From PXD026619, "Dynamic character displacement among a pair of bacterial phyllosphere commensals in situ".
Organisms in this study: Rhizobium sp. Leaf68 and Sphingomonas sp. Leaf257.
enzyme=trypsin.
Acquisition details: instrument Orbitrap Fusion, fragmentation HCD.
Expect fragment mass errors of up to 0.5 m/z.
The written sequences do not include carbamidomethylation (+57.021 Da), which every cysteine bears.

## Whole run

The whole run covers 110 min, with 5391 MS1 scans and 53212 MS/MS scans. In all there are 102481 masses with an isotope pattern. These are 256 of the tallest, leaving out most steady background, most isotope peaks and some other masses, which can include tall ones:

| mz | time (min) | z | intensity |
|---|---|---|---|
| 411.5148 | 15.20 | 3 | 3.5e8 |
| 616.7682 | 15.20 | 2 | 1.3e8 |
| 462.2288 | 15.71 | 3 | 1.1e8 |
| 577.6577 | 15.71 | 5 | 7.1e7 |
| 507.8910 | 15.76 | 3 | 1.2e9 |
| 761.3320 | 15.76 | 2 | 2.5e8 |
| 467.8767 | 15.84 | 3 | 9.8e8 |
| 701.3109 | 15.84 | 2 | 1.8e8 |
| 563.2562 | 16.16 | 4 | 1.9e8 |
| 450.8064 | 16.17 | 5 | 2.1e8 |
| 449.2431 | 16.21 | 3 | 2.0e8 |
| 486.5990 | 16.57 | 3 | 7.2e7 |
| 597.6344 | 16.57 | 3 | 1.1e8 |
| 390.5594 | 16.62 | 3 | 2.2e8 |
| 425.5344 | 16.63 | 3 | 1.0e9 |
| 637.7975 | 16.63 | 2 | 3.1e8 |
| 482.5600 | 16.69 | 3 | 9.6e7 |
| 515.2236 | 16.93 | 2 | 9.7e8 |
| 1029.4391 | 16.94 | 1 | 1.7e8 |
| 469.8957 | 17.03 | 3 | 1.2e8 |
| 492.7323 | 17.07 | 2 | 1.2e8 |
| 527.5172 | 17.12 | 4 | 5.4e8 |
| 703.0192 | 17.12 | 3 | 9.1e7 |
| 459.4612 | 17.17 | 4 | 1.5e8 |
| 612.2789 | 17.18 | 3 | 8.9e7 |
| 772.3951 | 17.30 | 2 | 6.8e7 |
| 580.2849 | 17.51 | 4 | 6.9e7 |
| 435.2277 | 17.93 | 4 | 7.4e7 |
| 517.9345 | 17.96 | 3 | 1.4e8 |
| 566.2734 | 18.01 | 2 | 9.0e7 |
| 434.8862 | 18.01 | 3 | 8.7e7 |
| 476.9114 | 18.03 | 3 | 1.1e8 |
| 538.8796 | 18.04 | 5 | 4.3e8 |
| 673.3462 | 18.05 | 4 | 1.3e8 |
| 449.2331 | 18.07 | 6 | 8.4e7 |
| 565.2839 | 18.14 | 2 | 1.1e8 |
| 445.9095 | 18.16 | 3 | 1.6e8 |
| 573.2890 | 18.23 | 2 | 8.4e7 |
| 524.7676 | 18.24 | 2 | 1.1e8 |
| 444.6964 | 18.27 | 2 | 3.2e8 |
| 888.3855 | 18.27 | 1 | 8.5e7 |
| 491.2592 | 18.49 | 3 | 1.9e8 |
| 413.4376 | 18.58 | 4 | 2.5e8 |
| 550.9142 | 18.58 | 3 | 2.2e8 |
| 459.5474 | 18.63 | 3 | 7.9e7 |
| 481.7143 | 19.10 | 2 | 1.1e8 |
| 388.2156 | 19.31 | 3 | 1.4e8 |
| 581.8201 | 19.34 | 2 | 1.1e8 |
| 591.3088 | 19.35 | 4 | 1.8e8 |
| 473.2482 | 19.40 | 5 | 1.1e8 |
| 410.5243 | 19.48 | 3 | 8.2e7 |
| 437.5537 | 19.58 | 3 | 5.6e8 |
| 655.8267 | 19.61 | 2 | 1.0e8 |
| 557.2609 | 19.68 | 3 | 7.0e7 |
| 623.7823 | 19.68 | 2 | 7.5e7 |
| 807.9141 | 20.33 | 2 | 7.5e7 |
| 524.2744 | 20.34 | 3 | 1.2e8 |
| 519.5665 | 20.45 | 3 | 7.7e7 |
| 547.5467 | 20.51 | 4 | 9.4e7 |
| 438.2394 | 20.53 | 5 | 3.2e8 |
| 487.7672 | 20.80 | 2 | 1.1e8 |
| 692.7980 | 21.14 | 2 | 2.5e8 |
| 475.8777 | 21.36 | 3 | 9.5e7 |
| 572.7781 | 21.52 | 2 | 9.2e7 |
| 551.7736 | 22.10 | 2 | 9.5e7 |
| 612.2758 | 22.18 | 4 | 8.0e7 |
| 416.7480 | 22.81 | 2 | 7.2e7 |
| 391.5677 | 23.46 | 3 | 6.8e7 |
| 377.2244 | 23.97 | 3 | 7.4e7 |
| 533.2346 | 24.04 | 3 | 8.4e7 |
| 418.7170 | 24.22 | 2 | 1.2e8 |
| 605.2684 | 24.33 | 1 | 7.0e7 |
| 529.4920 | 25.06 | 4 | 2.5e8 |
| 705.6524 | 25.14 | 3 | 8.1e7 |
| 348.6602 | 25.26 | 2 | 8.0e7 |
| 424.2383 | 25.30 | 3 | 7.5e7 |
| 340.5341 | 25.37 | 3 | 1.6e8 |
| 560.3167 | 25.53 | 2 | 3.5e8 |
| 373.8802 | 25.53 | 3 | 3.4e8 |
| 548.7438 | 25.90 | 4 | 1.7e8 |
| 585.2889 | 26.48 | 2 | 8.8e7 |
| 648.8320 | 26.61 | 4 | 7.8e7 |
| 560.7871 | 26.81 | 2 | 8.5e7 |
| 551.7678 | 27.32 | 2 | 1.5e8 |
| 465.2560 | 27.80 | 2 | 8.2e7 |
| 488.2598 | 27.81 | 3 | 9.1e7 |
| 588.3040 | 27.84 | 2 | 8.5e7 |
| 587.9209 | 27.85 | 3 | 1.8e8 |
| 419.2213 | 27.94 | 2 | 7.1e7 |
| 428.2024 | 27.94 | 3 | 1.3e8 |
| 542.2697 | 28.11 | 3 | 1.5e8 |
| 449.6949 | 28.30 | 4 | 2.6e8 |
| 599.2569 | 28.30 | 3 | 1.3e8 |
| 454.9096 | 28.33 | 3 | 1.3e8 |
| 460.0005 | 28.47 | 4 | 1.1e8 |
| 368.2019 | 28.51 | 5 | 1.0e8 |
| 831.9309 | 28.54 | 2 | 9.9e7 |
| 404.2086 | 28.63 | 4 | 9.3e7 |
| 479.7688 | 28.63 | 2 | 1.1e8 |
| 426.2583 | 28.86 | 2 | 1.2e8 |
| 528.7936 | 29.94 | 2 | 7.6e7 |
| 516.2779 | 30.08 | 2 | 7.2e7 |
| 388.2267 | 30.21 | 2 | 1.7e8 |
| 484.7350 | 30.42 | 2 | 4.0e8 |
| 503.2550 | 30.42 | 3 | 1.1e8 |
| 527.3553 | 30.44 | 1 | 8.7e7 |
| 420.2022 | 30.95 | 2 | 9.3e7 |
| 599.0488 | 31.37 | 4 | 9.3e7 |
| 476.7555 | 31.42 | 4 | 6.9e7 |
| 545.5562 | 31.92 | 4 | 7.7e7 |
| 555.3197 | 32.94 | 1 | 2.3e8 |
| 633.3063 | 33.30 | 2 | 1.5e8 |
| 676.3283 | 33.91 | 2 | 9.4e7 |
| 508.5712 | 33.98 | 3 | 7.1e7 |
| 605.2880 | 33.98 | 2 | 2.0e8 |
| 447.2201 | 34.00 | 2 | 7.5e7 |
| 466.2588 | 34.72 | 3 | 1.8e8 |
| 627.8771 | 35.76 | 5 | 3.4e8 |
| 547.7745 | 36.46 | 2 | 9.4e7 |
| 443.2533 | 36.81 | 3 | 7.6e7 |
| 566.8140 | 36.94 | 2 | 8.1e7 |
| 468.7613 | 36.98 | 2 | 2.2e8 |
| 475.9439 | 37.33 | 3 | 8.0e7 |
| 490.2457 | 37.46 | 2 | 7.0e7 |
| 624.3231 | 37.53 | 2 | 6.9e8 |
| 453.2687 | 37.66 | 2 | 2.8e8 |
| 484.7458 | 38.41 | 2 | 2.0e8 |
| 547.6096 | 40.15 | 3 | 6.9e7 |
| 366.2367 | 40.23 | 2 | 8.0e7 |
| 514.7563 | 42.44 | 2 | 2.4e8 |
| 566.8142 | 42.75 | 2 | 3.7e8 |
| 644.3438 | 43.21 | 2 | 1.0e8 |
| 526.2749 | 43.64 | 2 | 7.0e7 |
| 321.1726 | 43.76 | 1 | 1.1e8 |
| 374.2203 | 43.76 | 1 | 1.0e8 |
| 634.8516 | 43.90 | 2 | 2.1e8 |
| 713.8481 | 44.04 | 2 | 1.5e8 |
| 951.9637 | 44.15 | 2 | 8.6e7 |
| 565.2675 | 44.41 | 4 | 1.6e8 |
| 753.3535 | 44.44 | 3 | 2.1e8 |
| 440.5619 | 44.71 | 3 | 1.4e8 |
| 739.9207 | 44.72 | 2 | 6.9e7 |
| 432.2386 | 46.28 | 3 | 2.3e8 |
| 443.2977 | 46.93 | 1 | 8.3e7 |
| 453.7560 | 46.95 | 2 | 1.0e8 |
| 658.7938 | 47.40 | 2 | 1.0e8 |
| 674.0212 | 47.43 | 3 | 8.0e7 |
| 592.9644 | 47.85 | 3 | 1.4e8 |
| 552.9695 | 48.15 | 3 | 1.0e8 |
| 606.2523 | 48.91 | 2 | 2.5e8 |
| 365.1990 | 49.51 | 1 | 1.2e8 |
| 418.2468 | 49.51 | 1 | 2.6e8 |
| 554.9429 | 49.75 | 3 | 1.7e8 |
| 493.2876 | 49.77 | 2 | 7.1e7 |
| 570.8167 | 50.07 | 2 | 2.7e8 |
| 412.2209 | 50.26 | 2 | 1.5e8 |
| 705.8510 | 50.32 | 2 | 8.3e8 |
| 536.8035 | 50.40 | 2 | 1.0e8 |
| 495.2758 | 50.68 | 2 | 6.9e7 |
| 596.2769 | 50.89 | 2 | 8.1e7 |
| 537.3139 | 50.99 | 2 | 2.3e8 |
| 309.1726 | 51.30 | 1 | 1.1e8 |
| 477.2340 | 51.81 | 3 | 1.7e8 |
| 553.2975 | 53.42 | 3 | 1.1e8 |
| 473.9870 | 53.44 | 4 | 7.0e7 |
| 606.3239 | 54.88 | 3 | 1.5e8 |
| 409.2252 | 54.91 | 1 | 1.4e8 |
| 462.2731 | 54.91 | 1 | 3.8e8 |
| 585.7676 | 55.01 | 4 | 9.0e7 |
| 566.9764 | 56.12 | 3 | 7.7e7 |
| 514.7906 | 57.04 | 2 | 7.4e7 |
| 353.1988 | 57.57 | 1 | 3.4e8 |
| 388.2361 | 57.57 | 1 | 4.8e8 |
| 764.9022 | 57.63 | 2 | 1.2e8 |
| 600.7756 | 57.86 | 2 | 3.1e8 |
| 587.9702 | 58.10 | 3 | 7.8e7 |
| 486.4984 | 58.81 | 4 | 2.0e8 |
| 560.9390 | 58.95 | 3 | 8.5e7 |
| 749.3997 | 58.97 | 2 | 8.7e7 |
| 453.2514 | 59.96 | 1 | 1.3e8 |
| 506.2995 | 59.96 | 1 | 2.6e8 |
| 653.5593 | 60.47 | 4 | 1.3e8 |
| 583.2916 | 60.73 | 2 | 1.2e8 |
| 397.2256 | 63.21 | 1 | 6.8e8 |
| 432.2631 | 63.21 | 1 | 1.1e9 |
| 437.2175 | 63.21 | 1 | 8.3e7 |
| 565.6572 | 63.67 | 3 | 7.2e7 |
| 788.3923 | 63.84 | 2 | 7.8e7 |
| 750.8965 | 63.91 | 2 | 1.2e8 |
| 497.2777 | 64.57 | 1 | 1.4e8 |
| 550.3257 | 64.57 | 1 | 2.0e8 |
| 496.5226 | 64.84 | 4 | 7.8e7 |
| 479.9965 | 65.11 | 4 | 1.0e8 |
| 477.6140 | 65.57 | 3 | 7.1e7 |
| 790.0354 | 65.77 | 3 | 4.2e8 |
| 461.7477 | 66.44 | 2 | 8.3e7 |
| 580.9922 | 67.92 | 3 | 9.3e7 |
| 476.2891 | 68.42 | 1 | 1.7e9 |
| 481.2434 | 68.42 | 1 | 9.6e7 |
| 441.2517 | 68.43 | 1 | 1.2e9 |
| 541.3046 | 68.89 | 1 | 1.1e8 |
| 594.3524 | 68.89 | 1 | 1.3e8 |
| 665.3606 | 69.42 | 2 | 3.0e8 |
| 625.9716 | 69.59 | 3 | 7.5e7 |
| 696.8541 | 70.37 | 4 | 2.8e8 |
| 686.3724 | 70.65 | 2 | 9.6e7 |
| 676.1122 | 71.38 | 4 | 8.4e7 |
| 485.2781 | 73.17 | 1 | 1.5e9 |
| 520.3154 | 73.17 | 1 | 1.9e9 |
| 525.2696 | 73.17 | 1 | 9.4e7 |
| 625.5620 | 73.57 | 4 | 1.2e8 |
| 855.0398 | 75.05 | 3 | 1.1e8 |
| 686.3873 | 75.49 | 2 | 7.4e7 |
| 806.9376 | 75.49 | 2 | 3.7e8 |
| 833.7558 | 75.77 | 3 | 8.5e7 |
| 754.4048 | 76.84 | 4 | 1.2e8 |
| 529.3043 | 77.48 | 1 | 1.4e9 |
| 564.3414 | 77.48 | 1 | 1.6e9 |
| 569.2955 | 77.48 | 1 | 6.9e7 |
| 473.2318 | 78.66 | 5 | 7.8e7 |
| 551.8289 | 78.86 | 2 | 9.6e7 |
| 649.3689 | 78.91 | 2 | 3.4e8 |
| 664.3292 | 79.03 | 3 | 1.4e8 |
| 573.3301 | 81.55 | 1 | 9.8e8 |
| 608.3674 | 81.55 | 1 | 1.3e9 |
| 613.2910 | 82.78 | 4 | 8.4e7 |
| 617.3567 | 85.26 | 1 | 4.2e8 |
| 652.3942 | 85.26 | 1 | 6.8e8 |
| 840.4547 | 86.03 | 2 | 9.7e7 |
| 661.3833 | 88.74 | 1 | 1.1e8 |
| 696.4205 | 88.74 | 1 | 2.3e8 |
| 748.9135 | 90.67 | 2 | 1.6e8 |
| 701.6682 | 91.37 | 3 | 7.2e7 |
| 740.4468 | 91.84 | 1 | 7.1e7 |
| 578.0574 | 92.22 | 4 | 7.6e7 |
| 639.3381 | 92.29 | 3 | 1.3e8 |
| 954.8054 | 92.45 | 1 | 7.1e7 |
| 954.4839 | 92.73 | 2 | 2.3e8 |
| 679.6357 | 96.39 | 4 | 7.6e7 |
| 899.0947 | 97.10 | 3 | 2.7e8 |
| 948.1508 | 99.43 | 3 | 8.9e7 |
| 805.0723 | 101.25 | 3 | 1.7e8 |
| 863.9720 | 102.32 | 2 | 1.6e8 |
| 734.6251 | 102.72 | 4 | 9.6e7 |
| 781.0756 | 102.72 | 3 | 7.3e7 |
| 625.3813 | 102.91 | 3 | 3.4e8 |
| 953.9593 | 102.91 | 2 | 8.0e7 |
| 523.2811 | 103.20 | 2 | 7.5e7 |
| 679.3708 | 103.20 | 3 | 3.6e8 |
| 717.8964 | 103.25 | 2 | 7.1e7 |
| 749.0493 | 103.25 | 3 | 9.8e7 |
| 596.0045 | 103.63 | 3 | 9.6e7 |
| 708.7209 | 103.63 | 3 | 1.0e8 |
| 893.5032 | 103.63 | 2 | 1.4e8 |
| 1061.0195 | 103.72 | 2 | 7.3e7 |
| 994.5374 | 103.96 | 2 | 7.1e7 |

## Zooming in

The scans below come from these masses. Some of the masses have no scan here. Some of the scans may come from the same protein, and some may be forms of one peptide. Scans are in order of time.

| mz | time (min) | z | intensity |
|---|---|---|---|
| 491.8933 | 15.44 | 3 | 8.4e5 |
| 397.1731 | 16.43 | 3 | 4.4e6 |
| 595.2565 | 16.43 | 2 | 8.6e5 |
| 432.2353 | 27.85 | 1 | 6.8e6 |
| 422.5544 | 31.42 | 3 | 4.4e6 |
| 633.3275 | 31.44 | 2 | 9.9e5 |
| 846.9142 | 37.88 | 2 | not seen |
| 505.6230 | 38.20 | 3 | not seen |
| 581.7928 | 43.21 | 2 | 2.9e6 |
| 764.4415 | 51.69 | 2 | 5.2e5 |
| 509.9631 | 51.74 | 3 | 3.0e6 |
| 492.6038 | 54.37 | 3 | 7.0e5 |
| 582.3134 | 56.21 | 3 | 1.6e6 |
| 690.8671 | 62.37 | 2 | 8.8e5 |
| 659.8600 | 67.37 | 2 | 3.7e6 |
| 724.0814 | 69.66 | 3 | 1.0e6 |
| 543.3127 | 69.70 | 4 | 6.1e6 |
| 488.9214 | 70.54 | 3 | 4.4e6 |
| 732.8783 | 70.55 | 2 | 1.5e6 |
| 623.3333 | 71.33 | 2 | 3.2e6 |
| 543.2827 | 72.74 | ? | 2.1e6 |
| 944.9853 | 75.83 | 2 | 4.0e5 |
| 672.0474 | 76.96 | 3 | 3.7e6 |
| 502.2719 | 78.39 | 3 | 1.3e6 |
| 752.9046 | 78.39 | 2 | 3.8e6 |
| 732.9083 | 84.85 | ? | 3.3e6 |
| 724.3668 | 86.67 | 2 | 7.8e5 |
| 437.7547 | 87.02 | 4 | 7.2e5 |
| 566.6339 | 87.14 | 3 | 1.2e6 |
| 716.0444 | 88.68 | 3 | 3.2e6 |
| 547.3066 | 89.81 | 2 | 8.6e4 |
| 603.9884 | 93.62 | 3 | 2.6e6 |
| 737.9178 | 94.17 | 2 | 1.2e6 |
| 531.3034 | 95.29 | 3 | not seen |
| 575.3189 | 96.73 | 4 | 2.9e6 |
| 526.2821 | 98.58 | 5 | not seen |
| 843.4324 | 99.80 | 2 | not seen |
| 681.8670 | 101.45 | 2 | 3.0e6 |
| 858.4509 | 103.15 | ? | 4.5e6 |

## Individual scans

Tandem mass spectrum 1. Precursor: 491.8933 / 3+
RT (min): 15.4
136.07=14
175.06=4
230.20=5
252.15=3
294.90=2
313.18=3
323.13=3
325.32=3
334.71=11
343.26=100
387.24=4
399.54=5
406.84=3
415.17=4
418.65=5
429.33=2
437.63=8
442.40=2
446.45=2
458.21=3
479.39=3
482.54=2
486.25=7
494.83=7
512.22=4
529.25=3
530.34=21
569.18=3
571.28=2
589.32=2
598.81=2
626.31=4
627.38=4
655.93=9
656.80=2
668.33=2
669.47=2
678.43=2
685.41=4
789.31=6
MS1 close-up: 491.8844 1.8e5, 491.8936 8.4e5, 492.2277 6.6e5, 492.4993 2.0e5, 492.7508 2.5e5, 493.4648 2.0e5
What each peak is:
immonium Y	136.07
y1	175.06
y3++	230.20
y5++	343.26
b4	415.17
y7++	429.33
y12+++	437.63
a5	458.21
b5	486.25
y8++	494.83
y9++	530.34
y4-NH3	571.28
y10++	598.81
y11++	627.38
y12++	655.93
y5-NH3	668.33
y5	685.41
b8	789.31
Suggested sequence: YGGHAMGDPERQR 99%
Protein: Acetylglutamate kinase (argB, A0ABU5LR57, Sphingomonas sanguinis)

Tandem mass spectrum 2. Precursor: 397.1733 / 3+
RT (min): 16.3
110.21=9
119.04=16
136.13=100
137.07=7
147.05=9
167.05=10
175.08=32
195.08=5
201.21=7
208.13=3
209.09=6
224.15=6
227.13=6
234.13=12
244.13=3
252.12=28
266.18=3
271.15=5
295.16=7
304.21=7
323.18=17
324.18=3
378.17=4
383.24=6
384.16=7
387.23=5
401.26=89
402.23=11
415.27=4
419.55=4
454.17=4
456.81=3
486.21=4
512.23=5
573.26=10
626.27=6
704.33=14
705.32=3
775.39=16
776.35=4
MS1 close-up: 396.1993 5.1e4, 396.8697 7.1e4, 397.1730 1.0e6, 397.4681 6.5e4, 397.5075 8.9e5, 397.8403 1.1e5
Compared with scan 1, this peptide measures about 284.16 Da lighter. The peaks in common include that scan's b4, b5 and y1. Moved by the same mass, divided by the ion's charge: that scan's y5 to 401.26 (y3 here), y5++ to 201.21 (y3++ here), y10++ to 456.81 (y8++ here).
What each peak is:
immonium H	110.21
immonium Y	136.13
y1	175.08
y3++	201.21
b4++	208.13
y2	304.21
y3-H2O	383.24
a4	387.23
y3	401.26
y3 M+1	402.23
b4	415.27
y8++	456.81
b5	486.21
y5	573.26
y6	704.33
y6 M+1	705.32
y7	775.39
y7 M+1	776.35
Suggested sequence: YGGHAMGDPER 99%
Protein: Acetylglutamate kinase (argB, A0ABU5LR57, Sphingomonas sanguinis)

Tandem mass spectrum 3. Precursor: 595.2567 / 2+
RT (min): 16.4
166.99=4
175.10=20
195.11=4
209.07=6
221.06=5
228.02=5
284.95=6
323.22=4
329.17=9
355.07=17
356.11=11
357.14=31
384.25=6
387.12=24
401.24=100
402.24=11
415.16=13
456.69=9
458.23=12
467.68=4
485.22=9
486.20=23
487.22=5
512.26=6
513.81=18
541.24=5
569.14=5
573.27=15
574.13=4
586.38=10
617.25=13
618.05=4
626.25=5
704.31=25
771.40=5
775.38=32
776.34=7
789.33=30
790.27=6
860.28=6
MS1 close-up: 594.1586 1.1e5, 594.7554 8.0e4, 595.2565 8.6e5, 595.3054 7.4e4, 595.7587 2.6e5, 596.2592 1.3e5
Same neutral mass as scan 2, at another charge and at about the same time. Recurring here: scan 2's b4, b5, y1, y3, y5, y6, y7 and y8++.
What each peak is:
y1	175.10
b2	221.06
y3-NH3	384.25
a4	387.12
y3	401.24
y3 M+1	402.24
b4	415.16
y8++	456.69
a5	458.23
y9++	485.22
b5	486.20
b5 M+1	487.22
y10++	513.81
y5	573.27
y5 M+1	574.13
p-H2O++	586.38
b6	617.25
b6 M+1	618.05
y6	704.31
b8-H2O	771.40
y7	775.38
y7 M+1	776.34
b8	789.33
b8 M+1	790.27
Suggested sequence: YGGHAMGDPER 99%
Protein: Acetylglutamate kinase (argB, A0ABU5LR57, Sphingomonas sanguinis)

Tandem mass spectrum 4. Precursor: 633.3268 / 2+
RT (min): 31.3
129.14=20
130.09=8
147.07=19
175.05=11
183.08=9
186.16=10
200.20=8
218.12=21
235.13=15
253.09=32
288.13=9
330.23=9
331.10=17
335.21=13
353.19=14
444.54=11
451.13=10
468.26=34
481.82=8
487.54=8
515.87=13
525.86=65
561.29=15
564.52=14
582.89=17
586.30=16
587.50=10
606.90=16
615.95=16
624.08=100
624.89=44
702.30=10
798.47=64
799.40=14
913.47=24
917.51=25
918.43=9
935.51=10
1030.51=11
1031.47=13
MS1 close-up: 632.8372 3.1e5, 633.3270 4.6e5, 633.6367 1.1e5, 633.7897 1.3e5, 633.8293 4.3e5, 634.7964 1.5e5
What each peak is:
y1-H2O	129.14
y1	147.07
y2-H2O	200.20
y2	218.12
y3	331.10
b3-H2O	335.21
b3	353.19
b4-NH3	451.13
b4	468.26
y10++	525.86
y11++	582.89
y6	586.30
p-H2O++	624.08
y8	798.47
y8 M+1	799.40
y9	913.47
b9	935.51
b10-H2O	1030.51
b10-NH3	1031.47
Suggested sequence: TNHDPDAALLAK 99%
Protein: Acetylglutamate kinase (argB, A0ABU5LR57, Sphingomonas sanguinis)

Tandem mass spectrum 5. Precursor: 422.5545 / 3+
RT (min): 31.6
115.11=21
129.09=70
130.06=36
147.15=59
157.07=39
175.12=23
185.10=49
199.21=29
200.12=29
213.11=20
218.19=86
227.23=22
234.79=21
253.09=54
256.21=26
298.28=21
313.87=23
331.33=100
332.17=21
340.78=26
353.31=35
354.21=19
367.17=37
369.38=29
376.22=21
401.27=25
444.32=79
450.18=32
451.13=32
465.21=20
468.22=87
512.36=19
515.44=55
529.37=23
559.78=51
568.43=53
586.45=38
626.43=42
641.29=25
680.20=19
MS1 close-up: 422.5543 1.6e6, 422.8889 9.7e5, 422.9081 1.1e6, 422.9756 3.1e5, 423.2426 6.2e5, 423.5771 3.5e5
Same neutral mass as scan 4, at another charge and at about the same time. The peaks in common include that scan's b3, y1, y2, y3 and y6.
What each peak is:
y1	147.15
b2-NH3	199.21
y2-H2O	200.12
y2	218.19
b4++	234.79
y3	331.33
b6++	340.78
b3	353.31
b7++	376.22
y4	444.32
b4-H2O	450.18
b4 or b9++	468.22
y5	515.44
y6	586.45
b6	680.20
Suggested sequence: TNHDPDAALLAK 99%
Protein: Acetylglutamate kinase (argB, A0ABU5LR57, Sphingomonas sanguinis)

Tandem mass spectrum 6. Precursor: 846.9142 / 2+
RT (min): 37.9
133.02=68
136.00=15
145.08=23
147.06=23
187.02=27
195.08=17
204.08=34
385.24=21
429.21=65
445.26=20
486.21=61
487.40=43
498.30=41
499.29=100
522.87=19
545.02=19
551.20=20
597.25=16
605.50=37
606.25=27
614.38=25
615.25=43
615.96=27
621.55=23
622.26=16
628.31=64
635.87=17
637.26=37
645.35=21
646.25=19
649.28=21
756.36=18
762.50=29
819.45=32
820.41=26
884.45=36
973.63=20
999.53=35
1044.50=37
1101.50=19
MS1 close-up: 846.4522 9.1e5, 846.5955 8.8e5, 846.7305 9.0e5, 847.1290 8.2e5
What each peak is:
immonium Y	136.00
a2	145.08
y3-NH3	385.24
y4	499.29
y5	628.31
y11++	635.87
y6	756.36
y7	884.45
y8	999.53
Suggested sequence: TASYTGIDQQEPQVR 90%
Protein: Hypoxanthine phosphoribosyltransferase (HKX05_12005, A0A7Y7QUZ4, Sphingomonas sanguinis)

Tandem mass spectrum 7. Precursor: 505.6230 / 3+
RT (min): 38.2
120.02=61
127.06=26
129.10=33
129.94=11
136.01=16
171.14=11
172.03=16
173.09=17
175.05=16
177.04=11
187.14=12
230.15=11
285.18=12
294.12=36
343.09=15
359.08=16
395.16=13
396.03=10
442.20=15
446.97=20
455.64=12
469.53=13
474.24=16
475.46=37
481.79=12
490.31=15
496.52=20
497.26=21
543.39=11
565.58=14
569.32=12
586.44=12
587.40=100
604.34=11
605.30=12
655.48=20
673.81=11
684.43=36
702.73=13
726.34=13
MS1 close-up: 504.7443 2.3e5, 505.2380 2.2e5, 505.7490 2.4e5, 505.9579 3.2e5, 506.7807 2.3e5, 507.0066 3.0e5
What each peak is: none
Suggested sequence: unidentified

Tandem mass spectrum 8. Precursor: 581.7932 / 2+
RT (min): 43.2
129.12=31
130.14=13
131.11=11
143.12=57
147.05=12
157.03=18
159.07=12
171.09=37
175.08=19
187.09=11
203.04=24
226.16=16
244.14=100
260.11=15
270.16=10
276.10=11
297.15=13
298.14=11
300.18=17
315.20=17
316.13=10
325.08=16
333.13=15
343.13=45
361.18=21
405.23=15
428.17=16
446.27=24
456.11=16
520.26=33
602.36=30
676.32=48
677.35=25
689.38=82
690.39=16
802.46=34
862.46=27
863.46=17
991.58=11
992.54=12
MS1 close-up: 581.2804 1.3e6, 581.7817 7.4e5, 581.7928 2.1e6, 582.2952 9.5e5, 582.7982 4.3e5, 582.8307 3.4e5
What each peak is:
y1-H2O	129.12
y1	147.05
a2	175.08
b2	203.04
y2-H2O	226.16
y2	244.14
b3	260.11
a4	333.13
b4-H2O	343.13
b4	361.18
a5	446.27
y6	602.36
y7	689.38
y7 M+1	690.39
y8	802.46
Suggested sequence: SDGTISGGMIPK 99%
Protein: a variant or close relative of Acetylglutamate kinase (argB, A0ABU5LR57, Sphingomonas sanguinis)

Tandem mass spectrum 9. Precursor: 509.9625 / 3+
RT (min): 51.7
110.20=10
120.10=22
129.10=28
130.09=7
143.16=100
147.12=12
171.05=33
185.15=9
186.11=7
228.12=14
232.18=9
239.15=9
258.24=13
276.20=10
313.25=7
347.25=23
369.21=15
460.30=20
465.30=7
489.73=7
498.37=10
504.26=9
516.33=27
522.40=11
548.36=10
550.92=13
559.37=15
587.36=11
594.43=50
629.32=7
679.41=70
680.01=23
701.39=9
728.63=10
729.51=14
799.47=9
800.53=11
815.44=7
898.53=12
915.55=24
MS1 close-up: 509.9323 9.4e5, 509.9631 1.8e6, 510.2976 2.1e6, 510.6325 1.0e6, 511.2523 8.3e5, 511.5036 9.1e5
What each peak is:
y1-H2O	129.10
a2	143.16
y1	147.12
b2	171.05
b3	228.12
y2-H2O	258.24
y2	276.20
a4	313.25
y3	347.25
y4	460.30
p-H2O+++	504.26
y10++	522.40
y11++	550.92
y5	559.37
y12++	594.43
y14++	679.41
y7	729.51
b9	799.47
y8	800.53
y9-NH3	898.53
y9	915.55
Suggested sequence: AVGISGKDAGLVIAEK 99%
Protein: Acetylglutamate kinase (argB, A0ABU5LR57, Sphingomonas sanguinis)

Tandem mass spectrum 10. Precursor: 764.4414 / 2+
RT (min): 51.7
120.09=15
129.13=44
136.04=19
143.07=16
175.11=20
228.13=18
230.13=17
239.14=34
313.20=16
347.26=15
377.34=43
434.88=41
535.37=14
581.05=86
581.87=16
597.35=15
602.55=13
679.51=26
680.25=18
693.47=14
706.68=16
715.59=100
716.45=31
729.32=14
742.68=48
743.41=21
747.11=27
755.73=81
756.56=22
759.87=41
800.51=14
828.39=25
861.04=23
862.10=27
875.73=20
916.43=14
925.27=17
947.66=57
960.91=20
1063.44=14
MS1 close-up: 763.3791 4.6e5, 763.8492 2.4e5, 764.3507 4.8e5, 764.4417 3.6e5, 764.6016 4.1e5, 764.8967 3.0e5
The same neutral mass as scan 9, at another charge and at about the same time. The peaks in common include that scan's b3, y3, y7, y8 and y14++.
What each peak is:
y1-H2O	129.13
a2	143.07
b3	228.13
a4	313.20
y3	347.26
y14++	679.51
y7	729.32
p-H2O++	755.73
y8	800.51
Suggested sequence: AVGISGKDAGLVIAEK 90%
Protein: Acetylglutamate kinase (argB, A0ABU5LR57, Sphingomonas sanguinis)

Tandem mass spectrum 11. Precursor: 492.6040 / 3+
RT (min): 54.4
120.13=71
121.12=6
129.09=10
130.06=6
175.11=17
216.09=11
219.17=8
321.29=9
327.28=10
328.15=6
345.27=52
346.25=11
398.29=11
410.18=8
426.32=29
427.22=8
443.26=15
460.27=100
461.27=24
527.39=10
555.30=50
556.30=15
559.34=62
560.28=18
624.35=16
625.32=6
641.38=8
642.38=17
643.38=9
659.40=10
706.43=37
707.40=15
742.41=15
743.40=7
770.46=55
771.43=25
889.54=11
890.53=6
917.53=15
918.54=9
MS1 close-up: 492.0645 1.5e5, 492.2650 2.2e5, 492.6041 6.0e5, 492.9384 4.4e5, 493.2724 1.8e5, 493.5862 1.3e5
What each peak is:
immonium F	120.13
a1	129.09
y1	175.11
b3	327.28
y3	345.27
a4	398.29
b4	426.32
b4 M+1	427.22
y4-NH3	443.26
y4	460.27
a5	527.39
b5	555.30
b5 M+1	556.30
y5	559.34
y5 M+1	560.28
b6-H2O	624.35
b6	642.38
b6 M+1	643.38
y6	706.43
y6 M+1	707.40
b7	770.46
b7 M+1	771.43
b8	917.53
b8 M+1	918.54
Suggested sequence: RLGVESQFVN[Deamidated]GLR 98%
Protein: Acetylglutamate kinase (argB, A0ABU5LR57, Sphingomonas sanguinis)

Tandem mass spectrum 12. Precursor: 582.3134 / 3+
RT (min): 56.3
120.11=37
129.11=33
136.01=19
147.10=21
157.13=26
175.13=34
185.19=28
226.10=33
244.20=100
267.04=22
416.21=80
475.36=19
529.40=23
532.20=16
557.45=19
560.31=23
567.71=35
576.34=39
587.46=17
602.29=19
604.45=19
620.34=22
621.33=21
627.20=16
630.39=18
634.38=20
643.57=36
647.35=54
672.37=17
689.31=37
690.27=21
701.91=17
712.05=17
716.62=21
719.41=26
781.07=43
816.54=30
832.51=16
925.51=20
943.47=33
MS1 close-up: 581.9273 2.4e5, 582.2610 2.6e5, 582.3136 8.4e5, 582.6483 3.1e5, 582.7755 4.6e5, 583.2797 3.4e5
Compared with scan 8, the neutral mass is about 582.35 Da heavier. Recurring here: scan 8's y1, y2, y6 and y7. Moved by the same mass: scan 8's b4 to 943.47 (b9 here).
What each peak is:
y1-H2O	129.11
y1	147.10
a2	157.13
b2	185.19
y2-H2O	226.10
y2	244.20
p-H2O+++	576.34
y6	602.29
b13-H2O++	620.34
y7-NH3	672.37
y7	689.31
y7 M+1	690.27
y14++	716.62
y15++	781.07
y16++	816.54
b9-H2O	925.51
b9	943.47
Suggested sequence: IAELRSDGTISGGMIPK 99%
Protein: a variant or close relative of Acetylglutamate kinase (argB, A0ABU5LR57, Sphingomonas sanguinis)

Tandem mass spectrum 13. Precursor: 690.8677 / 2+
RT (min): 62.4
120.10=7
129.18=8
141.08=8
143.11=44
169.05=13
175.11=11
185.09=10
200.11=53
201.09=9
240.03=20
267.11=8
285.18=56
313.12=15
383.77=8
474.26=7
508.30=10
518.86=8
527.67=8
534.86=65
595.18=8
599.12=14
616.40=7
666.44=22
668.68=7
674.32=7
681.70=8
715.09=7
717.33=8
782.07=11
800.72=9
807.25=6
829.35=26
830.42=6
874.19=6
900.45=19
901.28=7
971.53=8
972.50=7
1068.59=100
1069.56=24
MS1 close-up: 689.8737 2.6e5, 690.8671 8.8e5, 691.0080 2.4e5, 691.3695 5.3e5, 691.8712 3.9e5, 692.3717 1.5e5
What each peak is:
b2	143.11
y1	175.11
b3	200.11
a4	285.18
b4	313.12
y4	508.30
y10++	534.86
y5	595.18
y6	666.44
y7	829.35
y7 M+1	830.42
y8	900.45
y8 M+1	901.28
y9	971.53
y10	1068.59
y10 M+1	1069.56
Suggested sequence: AAGIPAAYASGYIR 99%
Protein: Transglutaminase family protein (HKX05_08985, A0A7Y7QTF1, Sphingomonas sanguinis)

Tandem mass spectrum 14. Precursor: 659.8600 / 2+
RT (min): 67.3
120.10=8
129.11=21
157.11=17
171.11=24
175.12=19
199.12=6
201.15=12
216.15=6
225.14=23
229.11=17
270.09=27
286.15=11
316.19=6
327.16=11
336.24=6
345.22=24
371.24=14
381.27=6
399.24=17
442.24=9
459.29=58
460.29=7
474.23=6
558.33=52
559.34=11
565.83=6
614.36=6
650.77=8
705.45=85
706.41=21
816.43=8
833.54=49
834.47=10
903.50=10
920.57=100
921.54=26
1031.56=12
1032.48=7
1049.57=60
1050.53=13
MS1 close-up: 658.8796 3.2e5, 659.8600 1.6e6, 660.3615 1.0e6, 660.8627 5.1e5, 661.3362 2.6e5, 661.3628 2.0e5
What each peak is:
immonium F	120.10
y1-H2O	157.11
b2	171.11
y1	175.12
b3	270.09
y3-H2O	327.16
y3	345.22
a4	371.24
b4-H2O	381.27
b4	399.24
y4-NH3	442.24
y4	459.29
y4 M+1	460.29
y5	558.33
y5 M+1	559.34
y10-H2O++	565.83
b6	614.36
p-H2O++	650.77
y6	705.45
y6 M+1	706.41
y7-NH3	816.43
y7	833.54
y7 M+1	834.47
y8-NH3	903.50
y8	920.57
y8 M+1	921.54
b10	1031.56
y9	1049.57
y9 M+1	1050.53
Suggested sequence: LGVESQFVNGLR 99%
Protein: Acetylglutamate kinase (argB, A0ABU5LR57, Sphingomonas sanguinis)

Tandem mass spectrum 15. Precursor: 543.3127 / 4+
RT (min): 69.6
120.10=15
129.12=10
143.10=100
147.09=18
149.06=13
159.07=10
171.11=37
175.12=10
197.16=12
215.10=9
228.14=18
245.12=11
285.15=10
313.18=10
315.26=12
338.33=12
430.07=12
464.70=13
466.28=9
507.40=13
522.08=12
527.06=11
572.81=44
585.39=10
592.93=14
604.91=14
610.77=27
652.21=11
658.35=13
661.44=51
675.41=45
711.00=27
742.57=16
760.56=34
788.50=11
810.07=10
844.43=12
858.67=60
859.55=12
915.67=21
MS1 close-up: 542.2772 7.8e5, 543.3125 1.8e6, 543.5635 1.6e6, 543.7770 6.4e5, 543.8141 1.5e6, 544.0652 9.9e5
What each peak is:
a2	143.10
b2	171.11
y1	175.12
b3	228.14
y2-H2O	285.15
a4	313.18
y6++	338.33
y9++ or y15+++	507.40
y17+++	572.81
y12++	592.93
y6-NH3	658.35
y13++	661.44
y6	675.41
y14++	711.00
y15++	760.56
y7	788.50
y16++	810.07
y17++	858.67
y18++	915.67
Suggested sequence: AVGINPVVVHGGGPQIGAMLKR 99%
Protein: Acetylglutamate kinase (argB, A0ABU5LR57, Sphingomonas sanguinis)

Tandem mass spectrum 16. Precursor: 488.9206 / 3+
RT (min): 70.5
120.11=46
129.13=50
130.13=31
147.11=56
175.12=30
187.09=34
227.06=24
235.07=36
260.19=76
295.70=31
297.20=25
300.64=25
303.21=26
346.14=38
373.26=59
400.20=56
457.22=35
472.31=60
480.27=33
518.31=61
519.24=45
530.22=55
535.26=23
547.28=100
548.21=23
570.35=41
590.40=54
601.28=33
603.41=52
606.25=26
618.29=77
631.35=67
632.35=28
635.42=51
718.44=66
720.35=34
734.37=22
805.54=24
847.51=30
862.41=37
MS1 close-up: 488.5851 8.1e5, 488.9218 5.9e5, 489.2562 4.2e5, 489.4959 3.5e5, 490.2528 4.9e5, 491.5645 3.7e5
What each peak is:
immonium F	120.11
y1-H2O	129.13
y1	147.11
y2	260.19
b5-H2O++	300.64
y3	373.26
b3	400.20
y4	472.31
b4	547.28
b4 M+1	548.21
y5	603.41
b5	618.29
y6	718.44
y7	847.51
b7	862.41
Suggested sequence: QRDFAEDMVLLK 98%
Protein: Acetylglutamate kinase (argB, A0ABU5LR57, Sphingomonas sanguinis)

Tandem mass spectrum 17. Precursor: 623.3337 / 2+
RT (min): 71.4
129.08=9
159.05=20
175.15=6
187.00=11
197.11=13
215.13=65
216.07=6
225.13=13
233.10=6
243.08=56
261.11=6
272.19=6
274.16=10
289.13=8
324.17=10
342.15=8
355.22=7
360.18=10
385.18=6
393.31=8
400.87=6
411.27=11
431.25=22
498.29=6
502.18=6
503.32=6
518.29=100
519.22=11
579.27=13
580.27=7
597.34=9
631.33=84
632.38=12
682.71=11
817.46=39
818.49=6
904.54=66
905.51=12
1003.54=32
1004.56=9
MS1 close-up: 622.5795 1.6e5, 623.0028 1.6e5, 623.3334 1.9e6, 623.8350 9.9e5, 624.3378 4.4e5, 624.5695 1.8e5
What each peak is:
immonium W	159.05
y1	175.15
a2	215.13
b2-H2O	225.13
b2	243.08
y3-NH3	272.19
y3	289.13
b3-H2O	324.17
b3 or y4-H2O	342.15
y4	360.18
b4-H2O	411.27
y5	431.25
y10++	502.18
y6	518.29
y6 M+1	519.22
b5-H2O	597.34
y7	631.33
y7 M+1	632.38
y8	817.46
y8 M+1	818.49
y9	904.54
y9 M+1	905.51
y10	1003.54
y10 M+1	1004.56
Suggested sequence: EIVSWISAAGGR 99%
Protein: Acetylglutamate kinase (argB, A0ABU5LR57, Sphingomonas sanguinis)

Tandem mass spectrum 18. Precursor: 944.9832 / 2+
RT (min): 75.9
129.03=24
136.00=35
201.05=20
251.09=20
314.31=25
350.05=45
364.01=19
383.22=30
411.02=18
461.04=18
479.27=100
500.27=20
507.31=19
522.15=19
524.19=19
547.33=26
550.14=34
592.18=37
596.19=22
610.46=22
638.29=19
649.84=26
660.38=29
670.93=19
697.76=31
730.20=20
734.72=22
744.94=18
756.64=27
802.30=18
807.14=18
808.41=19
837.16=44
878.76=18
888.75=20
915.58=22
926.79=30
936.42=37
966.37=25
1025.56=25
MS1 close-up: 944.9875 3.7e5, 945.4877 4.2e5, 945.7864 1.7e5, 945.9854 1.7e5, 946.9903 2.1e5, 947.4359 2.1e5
What each peak is:
y1-H2O	129.03
immonium Y	136.00
a2	251.09
b3	350.05
b4	479.27
y6	547.33
b5	592.18
y14++	649.84
y7	660.38
y10	915.58
p-H2O++	936.42
Suggested sequence: DYAEIAPVDGVVLGSGAQK 75% / another sequence or form 25%
Protein: Transglutaminase family protein (HKX05_08985, A0A7Y7QTF1, Sphingomonas sanguinis), if the peptide is right

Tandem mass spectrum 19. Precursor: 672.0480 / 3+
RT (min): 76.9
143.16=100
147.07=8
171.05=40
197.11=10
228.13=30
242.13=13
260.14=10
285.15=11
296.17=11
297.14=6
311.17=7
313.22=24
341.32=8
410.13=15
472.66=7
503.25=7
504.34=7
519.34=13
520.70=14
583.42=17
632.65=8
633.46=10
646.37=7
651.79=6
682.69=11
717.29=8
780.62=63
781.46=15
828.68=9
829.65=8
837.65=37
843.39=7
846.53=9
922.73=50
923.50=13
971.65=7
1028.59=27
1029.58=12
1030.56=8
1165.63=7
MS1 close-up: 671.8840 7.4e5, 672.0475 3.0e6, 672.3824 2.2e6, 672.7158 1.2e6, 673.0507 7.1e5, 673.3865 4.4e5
Relative to scan 15, the neutral mass is about 156.10 Da lighter. The peaks in common include scan 15's b2 and b3. Shifted by that mass, divided by the ion's charge: that scan's y6 to 519.34 (y5 here), y13++ to 583.42 (y12++ here), y14++ to 632.65 (y13++ here), y17++ to 780.62 (y16++ here), y17+++ to 520.70 (y16+++ here).
What each peak is:
a2	143.16
y1	147.07
b2	171.05
b3	228.13
y2-H2O	242.13
y2	260.14
a4	313.22
b4	341.32
y5	519.34
y16+++	520.70
y12++	583.42
y13++	632.65
y16++	780.62
y17++	837.65
y19++	922.73
y10	971.65
y11	1028.59
y11 M+1	1029.58
y12	1165.63
Suggested sequence: AVGINPVVVHGGGPQIGAMLK 99%
Protein: Acetylglutamate kinase (argB, A0ABU5LR57, Sphingomonas sanguinis)

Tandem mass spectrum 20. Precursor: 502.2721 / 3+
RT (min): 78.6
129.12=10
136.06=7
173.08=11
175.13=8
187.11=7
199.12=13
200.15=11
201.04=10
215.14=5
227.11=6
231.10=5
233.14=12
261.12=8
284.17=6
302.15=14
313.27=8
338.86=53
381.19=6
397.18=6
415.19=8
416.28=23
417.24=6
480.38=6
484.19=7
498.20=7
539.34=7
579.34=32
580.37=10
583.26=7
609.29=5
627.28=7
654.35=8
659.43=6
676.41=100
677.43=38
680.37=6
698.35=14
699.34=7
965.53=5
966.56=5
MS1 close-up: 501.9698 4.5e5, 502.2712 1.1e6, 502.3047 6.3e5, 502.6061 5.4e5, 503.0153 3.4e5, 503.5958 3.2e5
What each peak is:
immonium Y	136.06
a2	173.08
y1	175.13
b3-H2O	284.17
b3	302.15
y5++	338.86
b4-H2O	397.18
b4	415.19
y3	416.28
y3 M+1	417.24
b5-H2O	498.20
y4	579.34
y4 M+1	580.37
b6-H2O	627.28
y5-NH3	659.43
y5	676.41
y5 M+1	677.43
b7-H2O	698.35
b7-H2O M+1	699.34
Suggested sequence: AETLTEALPYLQR 99%
Protein: Acetylglutamate kinase (argB, A0ABU5LR57, Sphingomonas sanguinis)

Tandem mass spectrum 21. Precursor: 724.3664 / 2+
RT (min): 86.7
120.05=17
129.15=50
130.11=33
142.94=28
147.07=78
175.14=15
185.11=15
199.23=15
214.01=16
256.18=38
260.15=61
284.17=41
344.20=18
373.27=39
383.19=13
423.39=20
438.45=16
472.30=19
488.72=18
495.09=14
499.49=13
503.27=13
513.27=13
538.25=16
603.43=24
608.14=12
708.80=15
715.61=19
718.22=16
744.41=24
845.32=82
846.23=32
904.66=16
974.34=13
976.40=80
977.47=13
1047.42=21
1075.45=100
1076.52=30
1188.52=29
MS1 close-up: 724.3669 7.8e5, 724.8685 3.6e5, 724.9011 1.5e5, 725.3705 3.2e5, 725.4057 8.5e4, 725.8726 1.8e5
Against scan 16, the neutral mass is about 17.02 Da lighter. The peaks in common include scan 16's y1, y2, y3, y4 and y5. Shifted by that mass: that scan's b3 to 383.19, b7 to 845.32.
What each peak is:
immonium F	120.05
y1-H2O	129.15
y1	147.07
y2	260.15
y3	373.27
b3	383.19
b7++	423.39
y4	472.30
b8++	488.72
b4-NH3	513.27
b9++	538.25
y5	603.43
p-H2O++	715.61
b7	845.32
b7 M+1	846.23
b8	976.40
b8 M+1	977.47
a9	1047.42
b9	1075.45
b9 M+1	1076.52
b10	1188.52
Suggested sequence: [Gln->pyro-Glu]-QRDFAEDMVLLK 99%
Protein: Acetylglutamate kinase (argB, A0ABU5LR57, Sphingomonas sanguinis)

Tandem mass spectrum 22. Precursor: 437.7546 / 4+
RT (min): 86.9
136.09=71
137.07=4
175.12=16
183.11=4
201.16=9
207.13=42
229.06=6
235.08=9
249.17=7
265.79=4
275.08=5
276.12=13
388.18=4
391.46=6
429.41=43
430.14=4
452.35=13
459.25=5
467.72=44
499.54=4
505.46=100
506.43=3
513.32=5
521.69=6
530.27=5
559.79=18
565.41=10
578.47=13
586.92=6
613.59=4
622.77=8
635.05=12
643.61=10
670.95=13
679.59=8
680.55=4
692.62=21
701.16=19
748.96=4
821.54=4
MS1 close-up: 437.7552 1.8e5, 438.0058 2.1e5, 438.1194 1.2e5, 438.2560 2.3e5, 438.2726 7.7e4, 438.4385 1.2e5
What each peak is:
immonium Y	136.09
y1	175.12
a2	207.13
b2	235.08
y5++	265.79
y3	388.18
y11+++	429.41
y8++	452.35
y4	459.25
y12+++	467.72
y13+++	505.46
y5-NH3	513.32
y14+++	559.79
y10++	586.92
y11++	643.61
y12++	701.16
Suggested sequence: AYLDLLRPLYAAGRR 99%
Protein: Acyl-CoA dehydrogenase (HKX05_19835, A0A7Y7QZ79, Sphingomonas sanguinis)

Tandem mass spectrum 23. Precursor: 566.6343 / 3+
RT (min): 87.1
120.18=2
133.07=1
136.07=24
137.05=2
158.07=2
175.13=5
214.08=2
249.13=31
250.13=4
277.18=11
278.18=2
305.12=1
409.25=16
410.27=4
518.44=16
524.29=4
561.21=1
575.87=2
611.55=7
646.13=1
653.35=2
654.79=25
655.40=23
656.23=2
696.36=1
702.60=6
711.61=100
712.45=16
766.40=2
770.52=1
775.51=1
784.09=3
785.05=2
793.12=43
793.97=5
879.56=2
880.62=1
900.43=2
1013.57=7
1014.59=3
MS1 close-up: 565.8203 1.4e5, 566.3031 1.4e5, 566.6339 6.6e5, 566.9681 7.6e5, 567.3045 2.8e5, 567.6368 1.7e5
What each peak is:
immonium Y	136.07
y1	175.13
a2	249.13
b2	277.18
y3	409.25
y8++	518.44
y4	524.29
y9++	575.87
y10++	611.55
y5	653.35
y11++	654.79
y12-H2O++	702.60
y12++	711.61
y6	766.40
y13-H2O++	784.09
y13++	793.12
y7	879.56
Suggested sequence: IYLSADRLLEDSFR 99%
Protein: Hypoxanthine phosphoribosyltransferase (HKX05_12005, A0A7Y7QUZ4, Sphingomonas sanguinis)

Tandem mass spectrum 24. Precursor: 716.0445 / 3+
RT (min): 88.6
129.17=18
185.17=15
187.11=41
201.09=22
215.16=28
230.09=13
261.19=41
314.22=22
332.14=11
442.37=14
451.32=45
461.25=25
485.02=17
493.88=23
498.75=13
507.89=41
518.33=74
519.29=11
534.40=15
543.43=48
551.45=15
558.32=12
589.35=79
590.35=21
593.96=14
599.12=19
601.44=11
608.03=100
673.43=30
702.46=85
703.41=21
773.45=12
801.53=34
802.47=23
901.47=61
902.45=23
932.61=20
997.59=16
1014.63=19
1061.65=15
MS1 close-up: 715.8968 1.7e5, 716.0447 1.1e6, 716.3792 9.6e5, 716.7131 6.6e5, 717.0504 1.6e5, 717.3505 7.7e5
What each peak is:
y1-H2O	129.17
b2	201.09
y2	261.19
b8++	451.32
y4	461.25
b9++	507.89
y5	518.33
y5 M+1	519.29
b10-H2O++	534.40
b10++	543.43
y6	589.35
y6 M+1	590.35
b5	601.44
b11++	608.03
b12++	673.43
y7	702.46
y7 M+1	703.41
b7 or y15++	773.45
y8	801.53
y8 M+1	802.47
b8	901.47
b8 M+1	902.45
y9	932.61
b9-NH3	997.59
b9	1014.63
y10	1061.65
Suggested sequence: VTDRETAQIAEMVLAGSINK 99%
Protein: Acetylglutamate kinase (argB, A0ABU5LR57, Sphingomonas sanguinis)

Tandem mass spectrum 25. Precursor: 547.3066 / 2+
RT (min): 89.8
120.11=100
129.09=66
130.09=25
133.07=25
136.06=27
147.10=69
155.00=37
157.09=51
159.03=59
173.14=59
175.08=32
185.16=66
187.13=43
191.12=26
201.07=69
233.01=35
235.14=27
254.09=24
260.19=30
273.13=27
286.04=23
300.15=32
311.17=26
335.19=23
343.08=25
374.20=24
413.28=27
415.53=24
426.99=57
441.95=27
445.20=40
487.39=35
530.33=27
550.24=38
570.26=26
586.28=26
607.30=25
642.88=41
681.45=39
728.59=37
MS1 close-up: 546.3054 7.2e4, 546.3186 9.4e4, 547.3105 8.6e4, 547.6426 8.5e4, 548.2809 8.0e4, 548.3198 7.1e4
What each peak is:
immonium Y	136.06
a2	157.09
y1	175.08
b2	185.16
b3	300.15
b4	413.28
y4	550.24
y5	681.45
Suggested sequence: IADLMVYLR 85% / another sequence or form 15%
Protein: Acyl-CoA dehydrogenase (HKX05_19835, A0A7Y7QZ79, Sphingomonas sanguinis)

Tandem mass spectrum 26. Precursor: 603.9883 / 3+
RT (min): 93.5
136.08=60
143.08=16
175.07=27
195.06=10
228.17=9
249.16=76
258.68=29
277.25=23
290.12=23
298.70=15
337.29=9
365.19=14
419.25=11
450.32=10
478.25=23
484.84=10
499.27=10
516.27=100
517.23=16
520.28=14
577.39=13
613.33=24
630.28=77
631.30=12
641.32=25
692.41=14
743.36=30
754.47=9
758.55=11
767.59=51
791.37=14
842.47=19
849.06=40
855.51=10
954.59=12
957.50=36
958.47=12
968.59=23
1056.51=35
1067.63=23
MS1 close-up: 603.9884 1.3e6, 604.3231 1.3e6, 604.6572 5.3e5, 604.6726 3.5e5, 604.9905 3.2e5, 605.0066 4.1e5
What each peak is:
immonium Y	136.08
y1	175.07
a2	249.16
y4++	258.68
b2	277.25
y2	290.12
y3 or a4	419.25
b9++	484.84
y4-NH3	499.27
y4	516.27
y4 M+1	517.23
a6 or y5-NH3	613.33
y5	630.28
y5 M+1	631.30
b6	641.32
y6	743.36
b7	754.47
y14-H2O++	758.55
y14++	767.59
y7	842.47
y15++	849.06
y8	957.50
y8 M+1	958.47
b9	968.59
y9	1056.51
b10	1067.63
Suggested sequence: IYGLGHLVDVLNPEDR 99%
Protein: Hypoxanthine phosphoribosyltransferase (HKX05_12005, A0A7Y7QUZ4, Sphingomonas sanguinis)

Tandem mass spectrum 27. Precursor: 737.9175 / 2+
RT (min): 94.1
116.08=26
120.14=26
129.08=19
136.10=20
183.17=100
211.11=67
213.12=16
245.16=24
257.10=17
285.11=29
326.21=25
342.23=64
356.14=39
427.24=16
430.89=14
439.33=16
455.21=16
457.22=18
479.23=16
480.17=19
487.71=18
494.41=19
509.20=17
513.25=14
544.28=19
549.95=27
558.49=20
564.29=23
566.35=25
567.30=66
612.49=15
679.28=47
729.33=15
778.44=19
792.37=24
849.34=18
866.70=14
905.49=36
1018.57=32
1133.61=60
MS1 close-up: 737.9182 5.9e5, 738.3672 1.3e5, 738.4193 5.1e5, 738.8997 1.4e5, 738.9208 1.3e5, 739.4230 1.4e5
What each peak is:
a2	129.08
y2	245.16
a3	257.10
b3	285.11
y3	342.23
b4	356.14
a5	427.24
y4-H2O	439.33
b5	455.21
y4	457.22
b6-NH3	509.20
b11++	567.30
b8	792.37
b9	905.49
b10	1018.57
b11	1133.61
Suggested sequence: VGQAVAEHILDPIL 99%
Protein: Acyl-CoA dehydrogenase (HKX05_19835, A0A7Y7QZ79, Sphingomonas sanguinis)

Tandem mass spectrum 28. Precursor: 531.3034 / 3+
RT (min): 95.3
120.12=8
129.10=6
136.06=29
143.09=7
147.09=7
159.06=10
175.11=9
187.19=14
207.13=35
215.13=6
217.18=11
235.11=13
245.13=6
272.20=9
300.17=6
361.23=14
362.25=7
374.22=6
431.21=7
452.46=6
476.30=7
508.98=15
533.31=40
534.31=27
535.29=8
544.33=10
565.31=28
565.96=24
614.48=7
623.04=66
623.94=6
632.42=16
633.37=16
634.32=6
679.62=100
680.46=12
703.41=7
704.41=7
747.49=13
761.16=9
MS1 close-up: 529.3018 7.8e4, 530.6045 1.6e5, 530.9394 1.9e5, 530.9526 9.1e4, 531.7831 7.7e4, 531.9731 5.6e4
Against scan 22, this peptide measures about 156.10 Da lighter. The peaks in common include that scan's b2 and y1. Shifted by that mass, divided by the ion's charge: that scan's y10++ to 508.98 (y9++ here), y11++ to 565.31 (y10++ here), y12++ to 623.04 (y11++ here).
What each peak is:
immonium Y	136.06
y1	175.11
a2	207.13
y2-NH3	215.13
b2-H2O	217.18
b2	235.11
y8++	452.46
y9++	508.98
y10++	565.31
y11++	623.04
y6-H2O	632.42
y6-NH3	633.37
y6-NH3 M+1	634.32
y12++	679.62
y7	747.49
y13++	761.16
Suggested sequence: AYLDLLRPLYAAGR 99%
Protein: Acyl-CoA dehydrogenase (HKX05_19835, A0A7Y7QZ79, Sphingomonas sanguinis)

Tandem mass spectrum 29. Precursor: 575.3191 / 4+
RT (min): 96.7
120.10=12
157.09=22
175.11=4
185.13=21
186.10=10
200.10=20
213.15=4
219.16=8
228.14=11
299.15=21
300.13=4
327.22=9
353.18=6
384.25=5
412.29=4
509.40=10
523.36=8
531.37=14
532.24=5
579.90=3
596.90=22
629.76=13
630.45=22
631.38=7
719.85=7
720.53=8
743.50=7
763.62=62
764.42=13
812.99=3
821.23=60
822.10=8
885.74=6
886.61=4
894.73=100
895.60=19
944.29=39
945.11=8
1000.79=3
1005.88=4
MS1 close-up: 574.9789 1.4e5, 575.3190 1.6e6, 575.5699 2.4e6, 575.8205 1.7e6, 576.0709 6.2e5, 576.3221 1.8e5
What each peak is:
immonium F	120.10
a2 or y1-H2O	157.09
y1	175.11
b2	185.13
b3	299.15
a4	384.25
b4	412.29
y13+++	509.40
y4	531.37
y4 M+1	532.24
y15+++	596.90
y16+++	629.76
y5	630.45
y5 M+1	631.38
y12++	719.85
y6	743.50
y13++	763.62
y14++	821.23
y15++	894.73
y16++	944.29
y17++	1000.79
Suggested sequence: LANLVFDSGFRPTHIVGIWR 99%
Protein: Hypoxanthine phosphoribosyltransferase (HKX05_12005, A0A7Y7QUZ4, Sphingomonas sanguinis)

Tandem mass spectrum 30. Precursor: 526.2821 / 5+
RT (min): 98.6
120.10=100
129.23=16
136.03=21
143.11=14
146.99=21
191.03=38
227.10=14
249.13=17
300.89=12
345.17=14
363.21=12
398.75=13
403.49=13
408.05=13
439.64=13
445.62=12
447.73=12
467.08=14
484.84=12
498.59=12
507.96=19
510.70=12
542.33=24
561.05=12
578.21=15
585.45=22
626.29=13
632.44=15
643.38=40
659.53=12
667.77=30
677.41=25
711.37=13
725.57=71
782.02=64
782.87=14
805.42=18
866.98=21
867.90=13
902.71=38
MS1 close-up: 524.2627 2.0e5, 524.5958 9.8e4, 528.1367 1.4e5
What each peak is:
immonium F	120.10
a2	191.03
y4	542.33
y5-NH3 or a7	626.29
y10++	632.44
y5	643.38
y11++	667.77
b8	711.37
y12++	725.57
y13++	782.02
y15++	866.98
y16++	902.71
Suggested sequence: FAAVHAGGIAGLLDAVRDHLTTHER 90%
Protein: Acyl-CoA dehydrogenase (HKX05_19835, A0A7Y7QZ79, Sphingomonas sanguinis)

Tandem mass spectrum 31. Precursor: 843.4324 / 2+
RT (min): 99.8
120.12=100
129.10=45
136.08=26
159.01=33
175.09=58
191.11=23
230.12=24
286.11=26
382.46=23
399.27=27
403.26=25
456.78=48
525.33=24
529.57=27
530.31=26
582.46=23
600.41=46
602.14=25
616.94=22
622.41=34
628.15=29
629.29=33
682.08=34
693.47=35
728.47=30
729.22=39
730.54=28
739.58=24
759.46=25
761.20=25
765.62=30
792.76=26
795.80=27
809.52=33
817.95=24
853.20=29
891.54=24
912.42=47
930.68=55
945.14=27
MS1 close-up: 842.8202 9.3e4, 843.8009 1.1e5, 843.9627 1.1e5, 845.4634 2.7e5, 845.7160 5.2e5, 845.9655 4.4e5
What each peak is: none
Suggested sequence: none found

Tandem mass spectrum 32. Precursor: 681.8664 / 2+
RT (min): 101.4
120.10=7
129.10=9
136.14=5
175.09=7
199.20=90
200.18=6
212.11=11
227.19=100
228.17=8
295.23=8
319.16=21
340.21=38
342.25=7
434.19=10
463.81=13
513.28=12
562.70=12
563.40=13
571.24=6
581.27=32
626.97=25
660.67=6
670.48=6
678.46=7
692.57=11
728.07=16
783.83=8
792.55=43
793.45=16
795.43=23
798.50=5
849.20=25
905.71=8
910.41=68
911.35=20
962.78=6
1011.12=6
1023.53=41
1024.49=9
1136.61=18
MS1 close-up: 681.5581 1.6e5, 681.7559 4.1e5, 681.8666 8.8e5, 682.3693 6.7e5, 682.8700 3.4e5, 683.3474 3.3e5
What each peak is:
immonium F	120.10
y1	175.09
a2	199.20
b2	227.19
y3	319.16
b3	340.21
y4	434.19
y5	581.27
y7	795.43
y8	910.41
y8 M+1	911.35
y9	1023.53
y9 M+1	1024.49
y10	1136.61
Suggested sequence: LLLIDDVFDSGR 99%
Protein: Hypoxanthine phosphoribosyltransferase (HKX05_12005, A0A7Y7QUZ4, Sphingomonas sanguinis)

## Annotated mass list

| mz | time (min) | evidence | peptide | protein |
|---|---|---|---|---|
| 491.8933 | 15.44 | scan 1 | YGGHAMGDPERQR | argB |
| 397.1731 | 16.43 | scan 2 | YGGHAMGDPER | argB |
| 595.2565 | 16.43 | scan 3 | YGGHAMGDPER | argB |
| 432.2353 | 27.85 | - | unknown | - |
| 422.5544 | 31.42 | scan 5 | TNHDPDAALLAK | argB |
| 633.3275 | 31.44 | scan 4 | TNHDPDAALLAK | argB |
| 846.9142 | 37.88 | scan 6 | TASYTGIDQQEPQVR | Hypoxanthine phosphoribosyltransferase (A0A7Y7QUZ4) |
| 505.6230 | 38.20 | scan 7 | unknown | - |
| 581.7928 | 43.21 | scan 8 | SDGTISGGMIPK | a variant or close relative of argB |
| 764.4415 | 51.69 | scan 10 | AVGISGKDAGLVIAEK | argB |
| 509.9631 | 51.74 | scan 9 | AVGISGKDAGLVIAEK | argB |
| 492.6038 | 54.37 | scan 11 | RLGVESQFVN[Deamidated]GLR | argB |
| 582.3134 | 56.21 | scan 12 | IAELRSDGTISGGMIPK | a variant or close relative of argB |
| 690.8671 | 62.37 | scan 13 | AAGIPAAYASGYIR | Transglutaminase family protein (A0A7Y7QTF1) |
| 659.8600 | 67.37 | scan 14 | LGVESQFVNGLR | argB |
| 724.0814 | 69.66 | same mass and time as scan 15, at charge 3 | AVGINPVVVHGGGPQIGAMLKR | argB |
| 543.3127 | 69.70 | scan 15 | AVGINPVVVHGGGPQIGAMLKR | argB |
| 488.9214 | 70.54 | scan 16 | QRDFAEDMVLLK | argB |
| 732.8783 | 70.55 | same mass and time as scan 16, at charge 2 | QRDFAEDMVLLK | argB |
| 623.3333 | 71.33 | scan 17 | EIVSWISAAGGR | argB |
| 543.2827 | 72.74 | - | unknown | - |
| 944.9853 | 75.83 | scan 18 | DYAEIAPVDGVVLGSGAQK (uncertain) | Transglutaminase family protein (A0A7Y7QTF1), if the peptide is right |
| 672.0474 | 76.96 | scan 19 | AVGINPVVVHGGGPQIGAMLK | argB |
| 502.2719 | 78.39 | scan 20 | AETLTEALPYLQR | argB |
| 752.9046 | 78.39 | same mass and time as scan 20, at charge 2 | AETLTEALPYLQR | argB |
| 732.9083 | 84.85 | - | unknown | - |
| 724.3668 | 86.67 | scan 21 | [Gln->pyro-Glu]-QRDFAEDMVLLK | argB |
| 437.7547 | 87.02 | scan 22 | AYLDLLRPLYAAGRR | Acyl-CoA dehydrogenase (A0A7Y7QZ79) |
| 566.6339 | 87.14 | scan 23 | IYLSADRLLEDSFR | Hypoxanthine phosphoribosyltransferase (A0A7Y7QUZ4) |
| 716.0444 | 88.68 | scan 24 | VTDRETAQIAEMVLAGSINK | argB |
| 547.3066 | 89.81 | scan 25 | IADLMVYLR | Acyl-CoA dehydrogenase (A0A7Y7QZ79) |
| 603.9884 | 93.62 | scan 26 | IYGLGHLVDVLNPEDR | Hypoxanthine phosphoribosyltransferase (A0A7Y7QUZ4) |
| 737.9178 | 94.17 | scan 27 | VGQAVAEHILDPIL | Acyl-CoA dehydrogenase (A0A7Y7QZ79) |
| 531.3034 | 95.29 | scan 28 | AYLDLLRPLYAAGR | Acyl-CoA dehydrogenase (A0A7Y7QZ79) |
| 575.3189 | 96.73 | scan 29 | LANLVFDSGFRPTHIVGIWR | Hypoxanthine phosphoribosyltransferase (A0A7Y7QUZ4) |
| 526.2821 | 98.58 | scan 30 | FAAVHAGGIAGLLDAVRDHLTTHER | Acyl-CoA dehydrogenase (A0A7Y7QZ79) |
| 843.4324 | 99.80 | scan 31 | unknown | - |
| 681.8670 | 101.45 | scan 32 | LLLIDDVFDSGR | Hypoxanthine phosphoribosyltransferase (A0A7Y7QUZ4) |
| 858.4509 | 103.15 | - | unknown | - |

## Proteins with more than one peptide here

- Scans 1, 2, 3, 4, 5, 8, 9, 10, 11, 12, 14, 15, 16, 17, 19, 20, 21 and 24: 14 peptides of Acetylglutamate kinase (argB, A0ABU5LR57, Sphingomonas sanguinis) or of its close relatives.
- Scans 6, 23, 26, 29 and 32: 5 peptides of Hypoxanthine phosphoribosyltransferase (HKX05_12005, A0A7Y7QUZ4, Sphingomonas sanguinis). These scans cover residues 10-43 and 70-112 of its 188 residues.
- Scans 22, 25, 27, 28 and 30: 5 peptides of Acyl-CoA dehydrogenase (HKX05_19835, A0A7Y7QZ79, Sphingomonas sanguinis). These scans cover residues 29-43, 192-216, 296-304 and 315-328 of its 328 residues.